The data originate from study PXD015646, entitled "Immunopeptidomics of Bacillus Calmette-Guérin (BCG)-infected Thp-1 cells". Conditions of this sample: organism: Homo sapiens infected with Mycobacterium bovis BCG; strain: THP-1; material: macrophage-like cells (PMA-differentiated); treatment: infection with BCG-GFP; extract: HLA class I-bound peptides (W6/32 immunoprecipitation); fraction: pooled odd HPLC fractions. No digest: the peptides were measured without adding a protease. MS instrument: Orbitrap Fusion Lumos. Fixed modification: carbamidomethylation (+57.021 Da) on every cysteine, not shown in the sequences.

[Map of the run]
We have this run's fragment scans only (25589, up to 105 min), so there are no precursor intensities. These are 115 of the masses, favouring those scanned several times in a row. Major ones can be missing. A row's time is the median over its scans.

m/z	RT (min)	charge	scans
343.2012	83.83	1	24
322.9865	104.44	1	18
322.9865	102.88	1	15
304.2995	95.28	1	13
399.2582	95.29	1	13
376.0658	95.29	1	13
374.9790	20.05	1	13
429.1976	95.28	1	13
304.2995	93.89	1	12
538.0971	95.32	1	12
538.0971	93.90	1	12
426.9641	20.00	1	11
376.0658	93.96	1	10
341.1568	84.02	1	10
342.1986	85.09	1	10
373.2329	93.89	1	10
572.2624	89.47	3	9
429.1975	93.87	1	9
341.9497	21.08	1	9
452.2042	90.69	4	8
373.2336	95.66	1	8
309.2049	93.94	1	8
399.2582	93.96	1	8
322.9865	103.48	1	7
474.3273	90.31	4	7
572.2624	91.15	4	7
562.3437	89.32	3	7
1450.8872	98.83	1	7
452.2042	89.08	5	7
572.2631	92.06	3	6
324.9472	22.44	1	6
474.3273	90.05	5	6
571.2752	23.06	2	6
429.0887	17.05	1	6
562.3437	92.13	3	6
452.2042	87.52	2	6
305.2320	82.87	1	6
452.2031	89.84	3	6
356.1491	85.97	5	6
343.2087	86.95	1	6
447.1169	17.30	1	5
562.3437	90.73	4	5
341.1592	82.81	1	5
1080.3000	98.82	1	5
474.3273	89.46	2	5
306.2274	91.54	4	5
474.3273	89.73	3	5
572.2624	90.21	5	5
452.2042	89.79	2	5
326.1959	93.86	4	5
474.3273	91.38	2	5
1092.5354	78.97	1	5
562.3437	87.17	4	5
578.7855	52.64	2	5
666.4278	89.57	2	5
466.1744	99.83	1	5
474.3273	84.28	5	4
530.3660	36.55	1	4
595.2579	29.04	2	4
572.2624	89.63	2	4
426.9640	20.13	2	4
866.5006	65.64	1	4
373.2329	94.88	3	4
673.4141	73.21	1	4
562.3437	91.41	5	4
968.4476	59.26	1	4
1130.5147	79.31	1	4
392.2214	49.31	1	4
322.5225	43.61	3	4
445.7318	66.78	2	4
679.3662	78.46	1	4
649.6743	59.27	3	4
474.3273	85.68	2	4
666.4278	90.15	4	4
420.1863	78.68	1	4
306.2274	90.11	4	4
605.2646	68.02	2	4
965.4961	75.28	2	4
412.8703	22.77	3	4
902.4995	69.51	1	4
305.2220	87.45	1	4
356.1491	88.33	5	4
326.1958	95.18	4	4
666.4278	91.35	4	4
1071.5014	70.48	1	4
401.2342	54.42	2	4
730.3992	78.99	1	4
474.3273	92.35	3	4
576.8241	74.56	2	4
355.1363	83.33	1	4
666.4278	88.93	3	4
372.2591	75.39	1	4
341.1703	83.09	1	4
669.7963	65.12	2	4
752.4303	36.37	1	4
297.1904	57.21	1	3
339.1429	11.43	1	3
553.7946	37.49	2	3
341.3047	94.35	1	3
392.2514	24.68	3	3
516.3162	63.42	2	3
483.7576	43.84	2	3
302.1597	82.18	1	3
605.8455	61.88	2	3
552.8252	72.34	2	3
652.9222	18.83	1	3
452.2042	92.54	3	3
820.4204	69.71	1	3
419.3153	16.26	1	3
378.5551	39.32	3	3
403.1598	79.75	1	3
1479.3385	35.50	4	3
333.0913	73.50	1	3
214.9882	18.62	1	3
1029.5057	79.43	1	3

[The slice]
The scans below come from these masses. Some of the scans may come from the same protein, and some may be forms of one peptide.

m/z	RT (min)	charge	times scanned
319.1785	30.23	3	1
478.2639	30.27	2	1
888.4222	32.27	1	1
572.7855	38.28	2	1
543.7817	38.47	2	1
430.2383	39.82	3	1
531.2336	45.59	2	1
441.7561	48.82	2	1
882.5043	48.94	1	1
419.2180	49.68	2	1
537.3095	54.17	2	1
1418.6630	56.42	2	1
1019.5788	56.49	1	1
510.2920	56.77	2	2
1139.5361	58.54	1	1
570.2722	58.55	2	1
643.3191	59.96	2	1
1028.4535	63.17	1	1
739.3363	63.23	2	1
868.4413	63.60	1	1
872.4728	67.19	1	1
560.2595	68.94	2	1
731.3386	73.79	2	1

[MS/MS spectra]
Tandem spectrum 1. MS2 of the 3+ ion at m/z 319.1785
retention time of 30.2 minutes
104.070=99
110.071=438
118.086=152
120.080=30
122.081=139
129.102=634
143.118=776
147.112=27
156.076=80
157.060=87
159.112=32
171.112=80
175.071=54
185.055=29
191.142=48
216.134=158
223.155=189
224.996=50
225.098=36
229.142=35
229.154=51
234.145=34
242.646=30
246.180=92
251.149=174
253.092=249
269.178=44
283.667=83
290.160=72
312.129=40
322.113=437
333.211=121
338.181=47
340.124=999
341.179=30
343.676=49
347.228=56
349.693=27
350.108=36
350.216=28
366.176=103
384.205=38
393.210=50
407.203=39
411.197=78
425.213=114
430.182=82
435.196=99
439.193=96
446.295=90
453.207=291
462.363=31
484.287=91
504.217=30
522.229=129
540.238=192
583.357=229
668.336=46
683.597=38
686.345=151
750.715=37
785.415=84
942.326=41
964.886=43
Suggested sequence: AVSDHISKV (confident)
Peak annotations:
110.071,imm H
118.086,y1
143.118,a2
171.112,b2
229.154,y2-NH3
246.180,y2
283.667,y5-NH3++
322.113,int SDH-H2O
333.211,y3
338.181,int HIS
340.124,int SDH
341.179,y6-NH3++
349.693,y6++
366.176,int DHI
384.205,y7-H2O++
393.210,y7++
439.193,int VSDH
446.295,y4
453.207,int SDHI
583.357,y5
785.415,y7

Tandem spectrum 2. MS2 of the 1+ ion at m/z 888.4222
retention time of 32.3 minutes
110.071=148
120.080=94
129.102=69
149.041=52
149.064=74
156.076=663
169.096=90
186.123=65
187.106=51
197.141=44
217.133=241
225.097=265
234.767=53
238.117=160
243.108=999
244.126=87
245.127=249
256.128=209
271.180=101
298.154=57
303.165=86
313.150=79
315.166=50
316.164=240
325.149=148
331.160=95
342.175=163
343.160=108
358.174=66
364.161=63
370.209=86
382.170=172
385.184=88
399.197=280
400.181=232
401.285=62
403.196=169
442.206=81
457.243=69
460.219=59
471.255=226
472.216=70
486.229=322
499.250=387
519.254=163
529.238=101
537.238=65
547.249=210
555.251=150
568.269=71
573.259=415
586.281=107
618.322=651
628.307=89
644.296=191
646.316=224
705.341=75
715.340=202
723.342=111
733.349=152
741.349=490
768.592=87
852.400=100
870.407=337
Suggested sequence: FPASSGVSH (confident)
Peak annotations:
110.071,imm H
120.080,imm F
156.076,y1
169.096,int PA
187.106,int VS
217.133,a2
225.097,y2-H2O
238.117,int PAS-H2O
243.108,y2
244.126,int SGV
245.127,b2
256.128,int PAS
316.164,b3
331.160,int SSGV
342.175,y3
343.160,int PASS
385.184,b4-H2O
399.197,y4
400.181,int PASSG
403.196,b4
472.216,b5-H2O
486.229,y5
499.250,int PASSGV
519.254,a6
529.238,b6-H2O
547.249,b6
555.251,y6-H2O
573.259,y6
618.322,a7
628.307,b7-H2O
644.296,y7
646.316,b7
715.340,b8-H2O
723.342,y8-H2O
733.349,b8
741.349,y8
870.407,precursor-H2O

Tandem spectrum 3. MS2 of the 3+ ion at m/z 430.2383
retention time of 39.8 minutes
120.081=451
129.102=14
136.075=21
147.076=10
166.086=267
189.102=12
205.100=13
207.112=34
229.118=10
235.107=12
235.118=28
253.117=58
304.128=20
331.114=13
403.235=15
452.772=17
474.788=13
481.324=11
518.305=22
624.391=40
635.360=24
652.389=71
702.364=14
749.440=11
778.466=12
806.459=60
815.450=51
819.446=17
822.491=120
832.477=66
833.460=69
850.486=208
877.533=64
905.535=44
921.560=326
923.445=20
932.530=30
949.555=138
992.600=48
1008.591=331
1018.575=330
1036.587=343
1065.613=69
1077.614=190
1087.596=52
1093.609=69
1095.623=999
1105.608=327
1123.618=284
Suggested sequence: LPRREPTVSSF (confident)
Peak annotations:
120.081,imm F
166.086,y1
235.107,y2-H2O
253.117,y2
624.391,a5
635.360,b5-NH3
652.389,b5
749.440,b6
822.491,a7
832.477,b7-H2O
833.460,b7-NH3
850.486,b7
921.560,a8
932.530,b8-NH3
949.555,b8
1008.591,a9
1018.575,b9-H2O
1036.587,b9
1095.623,a10
1105.608,b10-H2O
1123.618,b10

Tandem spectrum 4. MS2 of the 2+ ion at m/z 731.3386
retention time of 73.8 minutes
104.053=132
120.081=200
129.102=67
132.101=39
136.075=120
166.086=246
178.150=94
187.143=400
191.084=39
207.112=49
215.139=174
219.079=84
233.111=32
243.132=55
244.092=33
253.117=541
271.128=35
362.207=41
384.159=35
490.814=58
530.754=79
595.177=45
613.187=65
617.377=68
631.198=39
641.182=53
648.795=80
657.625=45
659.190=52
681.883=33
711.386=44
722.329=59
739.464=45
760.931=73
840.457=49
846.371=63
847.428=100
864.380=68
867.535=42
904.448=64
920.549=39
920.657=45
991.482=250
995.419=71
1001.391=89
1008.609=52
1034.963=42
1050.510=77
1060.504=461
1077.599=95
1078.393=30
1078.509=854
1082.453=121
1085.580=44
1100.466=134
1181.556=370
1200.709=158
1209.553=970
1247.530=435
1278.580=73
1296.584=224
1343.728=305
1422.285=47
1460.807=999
Suggested sequence: TLFVRDDGSSMSF (confident)
Peak annotations:
104.053,imm M
120.081,imm F
166.086,y1
187.143,a2
191.084,int SM-CO
215.139,b2
219.079,int SM
253.117,y2
362.207,b3
384.159,y3
530.754,b10-H2O++
617.377,b5
648.795,b12++
722.329,precursor-H2O++
847.428,b7
904.448,b8
991.482,b9
1001.391,y9
1060.504,b10-H2O
1078.509,b10
1082.453,y10-H2O
1100.466,y10
1181.556,a11
1209.553,b11
1247.530,y11
1278.580,b12-H2O
1296.584,b12

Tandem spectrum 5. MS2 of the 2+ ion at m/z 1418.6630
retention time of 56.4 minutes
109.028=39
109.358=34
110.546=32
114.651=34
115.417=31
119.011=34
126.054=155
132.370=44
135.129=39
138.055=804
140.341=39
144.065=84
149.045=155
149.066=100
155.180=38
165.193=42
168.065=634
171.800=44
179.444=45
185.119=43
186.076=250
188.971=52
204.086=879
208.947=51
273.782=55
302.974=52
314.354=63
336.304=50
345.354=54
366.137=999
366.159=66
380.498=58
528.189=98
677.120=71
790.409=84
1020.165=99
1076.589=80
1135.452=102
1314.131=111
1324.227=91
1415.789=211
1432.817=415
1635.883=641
Suggested sequence: unidentified

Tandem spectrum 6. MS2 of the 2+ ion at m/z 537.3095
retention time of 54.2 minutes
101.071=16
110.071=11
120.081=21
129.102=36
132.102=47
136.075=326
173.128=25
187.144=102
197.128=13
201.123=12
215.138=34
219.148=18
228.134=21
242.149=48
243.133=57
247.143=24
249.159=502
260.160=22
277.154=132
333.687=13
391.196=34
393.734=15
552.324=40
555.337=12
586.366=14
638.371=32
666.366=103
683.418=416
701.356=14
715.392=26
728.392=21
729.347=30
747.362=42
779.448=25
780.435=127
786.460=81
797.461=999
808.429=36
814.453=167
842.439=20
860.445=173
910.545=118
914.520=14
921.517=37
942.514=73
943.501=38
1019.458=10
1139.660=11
Suggested sequence: YINPRAVQL (confident)
Peak annotations:
101.071,imm Q
132.102,y1
136.075,imm Y
228.134,int IN
242.149,y2-H2O
243.133,y2-NH3
249.159,a2
260.160,y2
277.154,b2
391.196,b3
552.324,int PRAVQ
586.366,y5
683.418,y6
715.392,b6
780.435,y7-NH3
786.460,a7
797.461,y7
814.453,b7
910.545,y8
914.520,a8
942.514,b8

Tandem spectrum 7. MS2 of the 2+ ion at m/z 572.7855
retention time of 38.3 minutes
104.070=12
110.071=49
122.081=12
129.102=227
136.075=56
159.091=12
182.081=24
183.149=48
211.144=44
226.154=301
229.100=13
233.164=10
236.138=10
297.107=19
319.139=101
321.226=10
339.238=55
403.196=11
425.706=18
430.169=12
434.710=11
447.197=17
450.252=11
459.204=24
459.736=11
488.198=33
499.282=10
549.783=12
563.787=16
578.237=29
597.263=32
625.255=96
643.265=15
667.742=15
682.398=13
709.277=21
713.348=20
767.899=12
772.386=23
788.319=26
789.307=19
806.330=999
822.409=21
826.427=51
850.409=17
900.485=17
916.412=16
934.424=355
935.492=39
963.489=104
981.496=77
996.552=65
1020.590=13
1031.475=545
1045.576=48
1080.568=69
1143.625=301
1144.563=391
Suggested sequence: IPKPMMQHY (confident)
Peak annotations:
110.071,imm H
136.075,imm Y
182.081,y1
183.149,a2
211.144,b2
226.154,int PK
229.100,int PM
319.139,y2
321.226,b3-H2O
339.238,b3
430.169,y3-NH3
447.197,y3
459.204,y7-NH3++
488.198,int PMMQ
578.237,y4
625.255,int PMMQH
709.277,y5
713.348,int PKPMMQ
789.307,y6-NH3
806.330,y6
826.427,b7
934.424,y7
935.492,a8
963.489,b8
1031.475,y8
1144.563,precursor

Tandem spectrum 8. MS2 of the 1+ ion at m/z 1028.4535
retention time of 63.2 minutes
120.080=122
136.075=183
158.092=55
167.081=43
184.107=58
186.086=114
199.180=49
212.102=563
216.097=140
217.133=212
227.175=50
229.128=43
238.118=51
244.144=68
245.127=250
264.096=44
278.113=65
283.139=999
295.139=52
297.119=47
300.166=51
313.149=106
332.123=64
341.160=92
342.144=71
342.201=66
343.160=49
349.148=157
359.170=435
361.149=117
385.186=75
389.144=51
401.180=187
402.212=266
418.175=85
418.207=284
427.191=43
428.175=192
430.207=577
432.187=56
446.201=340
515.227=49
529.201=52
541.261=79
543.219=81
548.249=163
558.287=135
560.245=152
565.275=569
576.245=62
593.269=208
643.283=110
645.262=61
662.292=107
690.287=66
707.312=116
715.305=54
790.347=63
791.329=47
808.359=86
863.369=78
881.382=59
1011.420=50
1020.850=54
Suggested sequence: FPNAYNTAM (confident)
Peak annotations:
120.080,imm F
136.075,imm Y
217.133,a2
245.127,b2
283.139,int PNA
349.148,int NAY
359.170,b3
402.212,a4
418.175,y4-H2O
430.207,b4
446.201,int PNAY
560.245,int PNAYN
565.275,a5
576.245,b5-NH3
593.269,b5
690.287,b6-NH3
707.312,b6
790.347,b7-H2O
791.329,b7-NH3
808.359,b7
863.369,y8-H2O
881.382,y8
1011.420,precursor-NH3

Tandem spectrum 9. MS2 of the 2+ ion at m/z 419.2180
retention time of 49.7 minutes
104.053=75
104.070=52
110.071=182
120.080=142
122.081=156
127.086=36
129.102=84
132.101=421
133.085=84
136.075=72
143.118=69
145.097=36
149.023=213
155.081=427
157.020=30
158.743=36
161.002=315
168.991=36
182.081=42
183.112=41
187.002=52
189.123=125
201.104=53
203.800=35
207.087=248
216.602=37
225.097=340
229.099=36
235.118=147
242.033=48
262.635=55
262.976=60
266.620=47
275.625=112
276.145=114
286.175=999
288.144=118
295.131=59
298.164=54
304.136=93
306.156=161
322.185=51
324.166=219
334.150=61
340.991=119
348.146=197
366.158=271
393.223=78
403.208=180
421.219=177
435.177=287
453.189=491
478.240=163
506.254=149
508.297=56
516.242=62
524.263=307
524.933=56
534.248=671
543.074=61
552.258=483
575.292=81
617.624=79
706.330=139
Suggested sequence: MPHSVPGL (fairly confident)
Peak annotations:
104.053,imm M
110.071,imm H
127.086,int PG-CO
132.101,y1
155.081,int PG
189.123,y2
201.104,a2
207.087,int HS-H2O
225.097,int HS
229.099,b2
235.118,int PH
286.175,y3
306.156,int HSV-H2O
324.166,int HSV
348.146,b3-H2O
366.158,b3
421.219,int PHSV
435.177,b4-H2O
453.189,b4
524.263,a5
534.248,b5-H2O
552.258,b5
575.292,int PHSVPG
706.330,b7

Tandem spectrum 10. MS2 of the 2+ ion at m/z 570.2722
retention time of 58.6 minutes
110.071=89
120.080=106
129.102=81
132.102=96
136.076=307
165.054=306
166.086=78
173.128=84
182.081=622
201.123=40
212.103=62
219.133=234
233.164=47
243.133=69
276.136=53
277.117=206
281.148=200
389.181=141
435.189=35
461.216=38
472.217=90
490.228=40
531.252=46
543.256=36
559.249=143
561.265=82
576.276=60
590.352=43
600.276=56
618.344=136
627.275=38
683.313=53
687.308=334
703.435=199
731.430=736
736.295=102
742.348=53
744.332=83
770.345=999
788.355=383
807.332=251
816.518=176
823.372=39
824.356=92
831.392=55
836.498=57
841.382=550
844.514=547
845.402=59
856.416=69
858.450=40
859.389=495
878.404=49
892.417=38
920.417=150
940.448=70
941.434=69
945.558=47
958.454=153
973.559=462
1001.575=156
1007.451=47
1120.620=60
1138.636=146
Suggested sequence: SPNPYQTAVY (confident)
Peak annotations:
136.076,imm Y
182.081,y1
212.103,int PN
281.148,y2
389.181,int PYQ
472.217,int PNPY
490.228,int PYQT
531.252,a5
559.249,b5
561.265,precursor-H2O++
600.276,int PNPYQ
687.308,b6
770.345,b7-H2O
788.355,b7
831.392,a8
841.382,b8-H2O
859.389,b8
940.448,b9-H2O
941.434,b9-NH3
958.454,b9

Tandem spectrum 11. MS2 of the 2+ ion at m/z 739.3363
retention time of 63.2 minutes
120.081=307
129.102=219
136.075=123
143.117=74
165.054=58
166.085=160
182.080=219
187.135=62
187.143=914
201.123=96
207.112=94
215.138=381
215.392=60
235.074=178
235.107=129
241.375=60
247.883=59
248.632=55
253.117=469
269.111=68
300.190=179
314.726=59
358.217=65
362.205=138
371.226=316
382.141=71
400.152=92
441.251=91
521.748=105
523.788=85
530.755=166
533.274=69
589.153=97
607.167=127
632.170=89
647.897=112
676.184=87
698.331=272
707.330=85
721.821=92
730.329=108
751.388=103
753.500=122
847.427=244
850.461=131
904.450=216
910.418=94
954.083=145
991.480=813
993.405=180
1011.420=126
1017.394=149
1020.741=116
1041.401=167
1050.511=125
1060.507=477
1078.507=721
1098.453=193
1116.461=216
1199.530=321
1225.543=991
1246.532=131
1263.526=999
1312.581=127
Compared with scan 4, this peptide measures about 16.00 Da heavier. The peaks in common include scan 4's b2, b3, b7, b8, b9, b10, y1 and y2. Shifted by that mass: that scan's b11 to 1225.543, b12 to 1312.581, y3 to 400.152, y9 to 1017.394, y10 to 1116.461.
Suggested sequence: TLFVRDDGSSM[Oxidation]SF (confident)
Peak annotations:
120.081,imm F
166.085,y1
187.143,a2
215.138,b2
235.074,int SM[Oxidation]
235.107,y2-H2O
253.117,y2
362.205,b3
382.141,y3-H2O
400.152,y3
530.755,b10-H2O++
707.330,precursor-CH4SO++
730.329,precursor-H2O++
847.427,b7
904.450,b8
991.480,b9
1017.394,y9
1050.511,a10
1060.507,b10-H2O
1078.507,b10
1098.453,y10-H2O
1116.461,y10
1199.530,y11-CH4SO
1225.543,b11
1263.526,y11
1312.581,b12

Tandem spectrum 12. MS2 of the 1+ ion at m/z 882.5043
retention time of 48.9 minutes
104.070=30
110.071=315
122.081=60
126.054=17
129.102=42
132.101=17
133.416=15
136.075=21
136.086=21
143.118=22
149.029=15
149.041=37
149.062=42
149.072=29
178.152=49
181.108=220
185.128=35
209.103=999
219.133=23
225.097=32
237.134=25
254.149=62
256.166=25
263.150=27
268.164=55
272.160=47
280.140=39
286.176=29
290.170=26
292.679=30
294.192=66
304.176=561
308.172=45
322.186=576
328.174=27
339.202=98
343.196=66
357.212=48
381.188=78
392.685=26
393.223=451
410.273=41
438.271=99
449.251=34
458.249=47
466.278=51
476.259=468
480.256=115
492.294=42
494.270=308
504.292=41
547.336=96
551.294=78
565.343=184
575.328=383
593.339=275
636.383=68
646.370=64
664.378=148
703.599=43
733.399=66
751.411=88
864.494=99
Suggested sequence: HAIATVASL (confident)
Peak annotations:
110.071,imm H
132.101,y1
181.108,a2
185.128,int AI
209.103,b2
219.133,y2
256.166,int AIA
268.164,int IAT-H2O
272.160,y3-H2O
286.176,int IAT
290.170,y3
294.192,a3
322.186,b3
343.196,int ATVA
357.212,int AIAT
393.223,b4
466.278,a5
476.259,b5-H2O
494.270,b5
565.343,a6
575.328,b6-H2O
593.339,b6
636.383,a7
646.370,b7-H2O
664.378,b7
733.399,b8-H2O
751.411,b8
864.494,precursor-H2O

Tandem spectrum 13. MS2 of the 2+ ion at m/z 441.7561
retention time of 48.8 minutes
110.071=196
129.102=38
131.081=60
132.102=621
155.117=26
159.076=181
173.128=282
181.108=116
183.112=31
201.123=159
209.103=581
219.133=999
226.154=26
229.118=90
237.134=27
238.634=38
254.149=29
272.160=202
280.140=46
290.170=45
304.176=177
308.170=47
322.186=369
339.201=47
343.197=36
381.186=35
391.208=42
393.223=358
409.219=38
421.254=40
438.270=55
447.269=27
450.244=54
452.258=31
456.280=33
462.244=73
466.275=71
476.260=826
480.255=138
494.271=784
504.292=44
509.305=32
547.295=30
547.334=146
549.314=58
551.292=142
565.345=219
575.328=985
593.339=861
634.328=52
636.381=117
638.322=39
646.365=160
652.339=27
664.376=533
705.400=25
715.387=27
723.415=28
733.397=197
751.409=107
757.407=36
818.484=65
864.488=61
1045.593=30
The same neutral mass as scan 12, at another charge and at about the same time. Recurring here: that scan's b4, b5, b6, b7, b8, y1, y2 and y3.
Suggested sequence: HAIATVASL (confident)
Peak annotations:
110.071,imm H
131.081,int AS-CO
132.102,y1
159.076,int AS
181.108,a2
201.123,y2-H2O
209.103,b2
219.133,y2
238.634,b5-H2O++
272.160,y3-H2O
290.170,y3
304.176,b3-H2O
322.186,b3
343.197,int ATVA
393.223,b4
466.275,a5
476.260,b5-H2O
494.271,b5
565.345,a6
575.328,b6-H2O
593.339,b6
636.381,a7
646.365,b7-H2O
664.376,b7
723.415,a8
733.397,b8-H2O
751.409,b8

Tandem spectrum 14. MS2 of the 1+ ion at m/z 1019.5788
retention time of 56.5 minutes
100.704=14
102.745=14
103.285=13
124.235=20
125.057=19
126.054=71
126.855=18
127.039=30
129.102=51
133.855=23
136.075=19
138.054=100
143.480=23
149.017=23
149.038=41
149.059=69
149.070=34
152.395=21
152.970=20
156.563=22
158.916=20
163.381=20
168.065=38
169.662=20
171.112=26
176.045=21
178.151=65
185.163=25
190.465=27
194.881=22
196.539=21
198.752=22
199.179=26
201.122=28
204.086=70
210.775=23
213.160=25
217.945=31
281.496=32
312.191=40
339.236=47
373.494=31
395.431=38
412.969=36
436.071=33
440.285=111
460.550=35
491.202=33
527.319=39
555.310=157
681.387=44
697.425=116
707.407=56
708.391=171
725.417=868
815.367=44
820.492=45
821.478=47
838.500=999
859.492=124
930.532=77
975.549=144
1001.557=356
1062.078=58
Suggested sequence: TPIKDGILY (confident)
Peak annotations:
136.075,imm Y
171.112,a2
312.191,b3
339.236,int PIK
440.285,b4
527.319,a5
555.310,b5
697.425,a7
707.407,b7-H2O
708.391,y6
725.417,b7
820.492,b8-H2O
821.478,y7
838.500,b8
1001.557,precursor-H2O

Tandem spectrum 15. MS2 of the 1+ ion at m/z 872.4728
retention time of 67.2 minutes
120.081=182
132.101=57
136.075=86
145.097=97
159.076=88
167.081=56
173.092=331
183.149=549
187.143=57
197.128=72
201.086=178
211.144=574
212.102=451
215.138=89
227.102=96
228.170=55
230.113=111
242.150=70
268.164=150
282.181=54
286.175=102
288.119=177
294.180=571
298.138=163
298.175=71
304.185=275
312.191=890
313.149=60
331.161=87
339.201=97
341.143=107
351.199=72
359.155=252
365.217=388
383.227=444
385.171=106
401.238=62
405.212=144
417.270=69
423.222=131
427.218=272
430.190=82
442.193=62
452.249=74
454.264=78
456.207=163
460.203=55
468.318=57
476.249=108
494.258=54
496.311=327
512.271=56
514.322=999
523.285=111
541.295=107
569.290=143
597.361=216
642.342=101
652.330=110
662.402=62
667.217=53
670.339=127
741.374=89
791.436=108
Suggested sequence: ASAEPLTAL (confident)
Peak annotations:
132.101,y1
159.076,b2
230.113,b3
286.175,y3-H2O
288.119,int SAE
294.180,int PLT-H2O
298.138,int AEP
304.185,y3
312.191,int PLT
331.161,a4
341.143,b4-H2O
359.155,b4
383.227,int PLTA
385.171,int SAEP
417.270,y4
456.207,b5
496.311,y5-H2O
514.322,y5
541.295,a6
569.290,b6
642.342,a7
652.330,b7-H2O
670.339,b7
741.374,b8

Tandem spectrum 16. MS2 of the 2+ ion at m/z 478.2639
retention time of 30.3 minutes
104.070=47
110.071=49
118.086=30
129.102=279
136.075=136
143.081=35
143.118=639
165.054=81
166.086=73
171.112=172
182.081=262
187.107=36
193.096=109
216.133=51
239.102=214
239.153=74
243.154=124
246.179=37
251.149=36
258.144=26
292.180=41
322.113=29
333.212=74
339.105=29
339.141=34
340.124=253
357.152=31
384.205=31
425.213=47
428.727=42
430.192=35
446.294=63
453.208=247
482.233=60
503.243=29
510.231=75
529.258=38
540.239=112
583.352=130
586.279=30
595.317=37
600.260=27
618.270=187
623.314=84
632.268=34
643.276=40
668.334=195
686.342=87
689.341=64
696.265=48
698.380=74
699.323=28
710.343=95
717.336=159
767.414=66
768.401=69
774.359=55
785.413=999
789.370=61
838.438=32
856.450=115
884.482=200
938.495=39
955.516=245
Same neutral mass as scan 1, at another charge and at about the same time. Recurring here: scan 1's b2, y1, y2, y3, y4, y5 and y7.
Suggested sequence: AVSDHISKV (confident)
Peak annotations:
110.071,imm H
118.086,y1
143.118,a2
171.112,b2
187.107,int VS
216.133,int SK
246.179,y2
251.149,int HI
258.144,b3
292.180,y5++
322.113,int SDH-H2O
333.212,y3
340.124,int SDH
384.205,y7-H2O++
446.294,y4
453.208,int SDHI
482.233,a5
510.231,b5
583.352,y5
595.317,a6
623.314,b6
698.380,y6
710.343,b7
785.413,y7
838.438,b8
884.482,y8
955.516,precursor
Apparently also in the isolation window: TSKGEDVGY (2+), giving y1 182.081, y2 239.102, b5 503.243, b6 618.270, b7 717.336, b8 774.359

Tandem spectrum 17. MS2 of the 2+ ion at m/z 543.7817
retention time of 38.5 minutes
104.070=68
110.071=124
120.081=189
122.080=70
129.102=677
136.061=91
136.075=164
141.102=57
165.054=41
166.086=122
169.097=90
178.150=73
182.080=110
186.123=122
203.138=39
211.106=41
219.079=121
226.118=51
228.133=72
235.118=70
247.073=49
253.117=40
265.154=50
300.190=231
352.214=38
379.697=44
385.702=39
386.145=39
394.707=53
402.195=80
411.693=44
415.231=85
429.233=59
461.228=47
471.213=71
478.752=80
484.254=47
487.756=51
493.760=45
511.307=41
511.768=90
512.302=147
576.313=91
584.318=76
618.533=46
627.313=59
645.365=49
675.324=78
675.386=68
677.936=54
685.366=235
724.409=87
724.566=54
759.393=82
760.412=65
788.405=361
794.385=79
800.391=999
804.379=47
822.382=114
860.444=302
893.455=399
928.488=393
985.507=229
Suggested sequence: TGKDTFRVY (confident)
Peak annotations:
120.081,imm F
136.075,imm Y
182.080,y1
394.707,b7-H2O++
402.195,b4
484.254,y8-H2O++
584.318,y4
685.366,y5
788.405,b7-H2O
800.391,y6
928.488,y7
985.507,y8

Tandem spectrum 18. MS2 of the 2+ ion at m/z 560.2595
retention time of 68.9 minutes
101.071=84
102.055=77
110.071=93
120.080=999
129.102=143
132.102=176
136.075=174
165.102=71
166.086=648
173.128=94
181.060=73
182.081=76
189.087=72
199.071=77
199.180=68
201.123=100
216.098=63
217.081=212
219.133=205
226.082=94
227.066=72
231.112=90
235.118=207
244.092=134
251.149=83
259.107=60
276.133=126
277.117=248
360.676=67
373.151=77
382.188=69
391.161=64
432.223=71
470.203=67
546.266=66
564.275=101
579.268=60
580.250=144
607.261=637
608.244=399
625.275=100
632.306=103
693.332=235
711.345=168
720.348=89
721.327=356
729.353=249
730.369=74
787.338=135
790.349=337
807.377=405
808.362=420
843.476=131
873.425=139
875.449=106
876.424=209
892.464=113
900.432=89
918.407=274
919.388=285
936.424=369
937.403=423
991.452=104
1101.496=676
Suggested sequence: QDFPHISEF (confident)
Peak annotations:
101.071,a1
102.055,imm E
110.071,imm H
120.080,imm F
166.086,y1
173.128,int IS-CO
189.087,int SE-CO
199.071,int SE-H2O
201.123,int IS
216.098,a2
217.081,int SE
226.082,b2-H2O
227.066,b2-NH3
235.118,int PH
244.092,b2
251.149,int HI
277.117,y2-H2O
360.676,b6-H2O++
373.151,b3-H2O
382.188,int FPH
391.161,b3
470.203,b4-H2O
564.275,int PHISE
607.261,b5-H2O
608.244,b5-NH3
625.275,b5
632.306,y5
711.345,y6-H2O
720.348,b6-H2O
721.327,b6-NH3
729.353,y6
807.377,b7-H2O
808.362,b7-NH3
876.424,y7
936.424,b8-H2O
937.403,b8-NH3
991.452,y8

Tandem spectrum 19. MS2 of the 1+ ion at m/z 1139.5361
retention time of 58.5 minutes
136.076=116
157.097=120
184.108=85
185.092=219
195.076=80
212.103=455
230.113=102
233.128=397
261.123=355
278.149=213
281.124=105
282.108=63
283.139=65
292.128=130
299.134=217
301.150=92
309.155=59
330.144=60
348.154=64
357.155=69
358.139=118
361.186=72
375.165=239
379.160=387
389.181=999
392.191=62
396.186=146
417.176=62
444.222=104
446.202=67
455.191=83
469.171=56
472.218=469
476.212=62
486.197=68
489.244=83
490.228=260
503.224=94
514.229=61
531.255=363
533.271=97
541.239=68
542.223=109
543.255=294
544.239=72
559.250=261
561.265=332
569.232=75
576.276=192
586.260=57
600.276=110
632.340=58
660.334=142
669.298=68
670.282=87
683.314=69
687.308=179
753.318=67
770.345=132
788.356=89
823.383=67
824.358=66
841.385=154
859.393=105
Same neutral mass as scan 10, at another charge and at about the same time. The peaks in common include that scan's b5, b6, b7 and b8.
Suggested sequence: SPNPYQTAVY (confident)
Peak annotations:
136.076,imm Y
157.097,a2
185.092,b2
283.139,int QTA-H2O
299.134,b3
301.150,int QTA
309.155,int PNP
375.165,int NPY
389.181,int PYQ
396.186,b4
472.218,int PNPY
490.228,int PYQT
503.224,int NPYQ
531.255,a5
541.239,b5-H2O
542.223,b5-NH3
559.250,b5
561.265,int PYQTA
600.276,int PNPYQ
660.334,int PYQTAV
669.298,b6-H2O
670.282,b6-NH3
687.308,b6
770.345,b7-H2O
788.356,b7
841.385,b8-H2O
859.393,b8

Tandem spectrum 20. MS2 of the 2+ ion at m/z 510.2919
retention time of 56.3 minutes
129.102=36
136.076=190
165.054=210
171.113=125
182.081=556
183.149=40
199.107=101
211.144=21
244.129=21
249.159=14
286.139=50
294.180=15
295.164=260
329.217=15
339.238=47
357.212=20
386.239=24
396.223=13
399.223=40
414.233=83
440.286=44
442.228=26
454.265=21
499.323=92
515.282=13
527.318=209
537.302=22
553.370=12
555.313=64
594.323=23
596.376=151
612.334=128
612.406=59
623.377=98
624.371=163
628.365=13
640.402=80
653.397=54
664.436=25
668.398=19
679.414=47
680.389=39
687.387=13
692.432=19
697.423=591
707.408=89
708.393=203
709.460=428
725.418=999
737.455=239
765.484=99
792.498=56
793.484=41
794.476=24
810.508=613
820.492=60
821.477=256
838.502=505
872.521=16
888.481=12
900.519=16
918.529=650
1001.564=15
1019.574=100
The same neutral mass as scan 14, at another charge and at about the same time. The peaks in common include scan 14's b4, b5, b7, b8, y6 and y7.
Suggested sequence: TPIKDGILY (confident)
Peak annotations:
136.076,imm Y
171.113,a2
182.081,y1
183.149,int PI-CO
199.107,b2
211.144,int PI
244.129,int KD
286.139,int DGI
294.180,b3-H2O
295.164,y2
339.238,int PIK
357.212,int IKD
399.223,int DGIL
414.233,int IKDG
440.286,b4
454.265,int PIKD
527.318,a5
537.302,b5-H2O
555.313,b5
594.323,b6-H2O
612.334,b6
624.371,int PIKDGI
697.423,a7
707.408,b7-H2O
708.393,y6
725.418,b7
810.508,a8
820.492,b8-H2O
821.477,y7
838.502,b8
900.519,y8-H2O
918.529,y8
1019.574,precursor

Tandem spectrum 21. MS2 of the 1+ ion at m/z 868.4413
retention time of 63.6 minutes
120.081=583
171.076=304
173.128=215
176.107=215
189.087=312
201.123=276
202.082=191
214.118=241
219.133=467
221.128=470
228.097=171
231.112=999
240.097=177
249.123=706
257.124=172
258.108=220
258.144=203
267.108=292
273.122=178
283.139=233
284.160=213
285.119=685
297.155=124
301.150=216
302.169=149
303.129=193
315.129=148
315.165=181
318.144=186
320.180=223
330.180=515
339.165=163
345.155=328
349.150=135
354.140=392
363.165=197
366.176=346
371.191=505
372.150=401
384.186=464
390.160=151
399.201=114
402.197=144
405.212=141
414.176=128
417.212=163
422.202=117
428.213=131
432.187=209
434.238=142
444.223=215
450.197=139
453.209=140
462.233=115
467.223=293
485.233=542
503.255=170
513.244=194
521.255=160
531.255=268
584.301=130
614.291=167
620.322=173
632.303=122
Suggested sequence: FTVGGSTSL (confident)
Peak annotations:
120.081,imm F
201.123,y2-H2O
202.082,int GGS
214.118,int VGG
219.133,y2
221.128,a2
249.123,b2
258.144,int TVG
301.150,int VGGS
302.169,y3-H2O
303.129,int GGST
315.165,int TVGG
320.180,y3
405.212,b4
434.238,a5
444.223,b5-H2O
462.233,b5
521.255,y6
531.255,b6-H2O
620.322,y7
632.303,b7-H2O

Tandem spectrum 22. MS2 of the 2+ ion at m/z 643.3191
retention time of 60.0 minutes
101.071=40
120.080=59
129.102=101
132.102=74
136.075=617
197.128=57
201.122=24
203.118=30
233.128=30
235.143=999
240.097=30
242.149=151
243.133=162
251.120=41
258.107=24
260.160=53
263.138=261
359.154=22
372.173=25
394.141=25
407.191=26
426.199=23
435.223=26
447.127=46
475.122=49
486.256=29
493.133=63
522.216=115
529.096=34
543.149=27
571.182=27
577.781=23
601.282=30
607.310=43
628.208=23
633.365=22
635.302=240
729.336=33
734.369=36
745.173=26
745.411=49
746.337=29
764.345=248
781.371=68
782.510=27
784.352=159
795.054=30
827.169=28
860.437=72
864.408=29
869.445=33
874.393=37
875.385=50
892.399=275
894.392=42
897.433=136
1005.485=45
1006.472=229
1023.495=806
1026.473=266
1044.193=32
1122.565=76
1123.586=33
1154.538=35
Suggested sequence: YVYDKDIEQI (confident)
Peak annotations:
101.071,imm Q
132.102,y1
136.075,imm Y
235.143,a2
240.097,int EQ-H2O
242.149,y2-H2O
243.133,y2-NH3
258.107,int EQ
260.160,y2
263.138,b2
359.154,int DKD
372.173,y3-NH3
407.191,int YDK
426.199,b3
486.256,int KDIE
522.216,int YDKD
745.411,y6
784.352,b6
860.437,y7
869.445,a7
897.433,b7
1005.485,y8-H2O
1006.472,y8-NH3
1023.495,y8
1026.473,b8
1122.565,y9
1154.538,b9

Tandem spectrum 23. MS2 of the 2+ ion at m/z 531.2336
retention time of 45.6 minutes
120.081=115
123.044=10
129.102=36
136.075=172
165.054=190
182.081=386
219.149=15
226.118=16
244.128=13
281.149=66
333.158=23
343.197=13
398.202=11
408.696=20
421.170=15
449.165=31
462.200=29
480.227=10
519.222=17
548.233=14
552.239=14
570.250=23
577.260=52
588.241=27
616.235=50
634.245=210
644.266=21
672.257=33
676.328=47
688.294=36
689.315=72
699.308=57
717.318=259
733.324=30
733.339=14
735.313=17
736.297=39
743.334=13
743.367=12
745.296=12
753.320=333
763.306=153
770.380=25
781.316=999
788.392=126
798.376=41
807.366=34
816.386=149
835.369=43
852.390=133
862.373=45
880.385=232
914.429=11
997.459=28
Suggested sequence: M[Oxidation]GKEGDFVY (confident)
Peak annotations:
120.081,imm F
136.075,imm Y
182.081,y1
281.149,y2
333.158,b3
398.202,b4-CH4SO
449.165,int EGDF
462.200,b4
519.222,b5
570.250,b6-CH4SO
616.235,b6-H2O
634.245,b6
717.318,b7-CH4SO
753.320,a7
763.306,b7-H2O
781.316,b7
816.386,b8-CH4SO
852.390,a8
862.373,b8-H2O
880.385,b8
914.429,y8

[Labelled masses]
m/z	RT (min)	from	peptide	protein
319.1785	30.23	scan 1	AVSDHISKV	FAM120B
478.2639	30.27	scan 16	AVSDHISKV	FAM120B
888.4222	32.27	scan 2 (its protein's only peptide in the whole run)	FPASSGVSH	MCM3AP (rests on one peptide)
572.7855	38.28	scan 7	IPKPMMQHY	NAV1
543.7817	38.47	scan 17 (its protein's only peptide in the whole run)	TGKDTFRVY	PPME1 (rests on one peptide)
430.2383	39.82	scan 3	LPRREPTVSSF	NOC4L
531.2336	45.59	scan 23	M[Oxidation]GKEGDFVY	SASH1
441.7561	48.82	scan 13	HAIATVASL	TBC1D9B
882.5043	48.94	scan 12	HAIATVASL	TBC1D9B
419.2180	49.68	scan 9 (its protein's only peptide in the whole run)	MPHSVPGL	DACH1 (rests on one peptide)
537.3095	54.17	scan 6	YINPRAVQL	FAM120B
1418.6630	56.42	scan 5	unlabelled	-
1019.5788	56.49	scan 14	TPIKDGILY	DOK3
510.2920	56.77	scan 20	TPIKDGILY	DOK3
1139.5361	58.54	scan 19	SPNPYQTAVY	FAM168B
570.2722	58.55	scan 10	SPNPYQTAVY	FAM168B
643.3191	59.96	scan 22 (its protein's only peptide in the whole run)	YVYDKDIEQI	USP51 (or a close relative) (rests on one peptide)
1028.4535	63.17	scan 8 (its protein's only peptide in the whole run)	FPNAYNTAM	RNGTT (rests on one peptide)
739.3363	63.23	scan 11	TLFVRDDGSSM[Oxidation]SF	TERF2IP
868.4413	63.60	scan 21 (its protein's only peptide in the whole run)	FTVGGSTSL	NOTCH1 (rests on one peptide)
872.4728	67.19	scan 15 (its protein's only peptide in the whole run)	ASAEPLTAL	TMEM229B (rests on one peptide)
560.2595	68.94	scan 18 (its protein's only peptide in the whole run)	QDFPHISEF	TOX2 (rests on one peptide)
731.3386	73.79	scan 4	TLFVRDDGSSMSF	TERF2IP

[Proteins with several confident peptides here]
- Scans 1, 6 and 16: 2 peptides of Constitutive coactivator of peroxisome proliferator-activated receptor gamma (FAM120B, Q96EK7, Homo sapiens). These scans cover residues 266-274 and 764-772 of its 910 residues.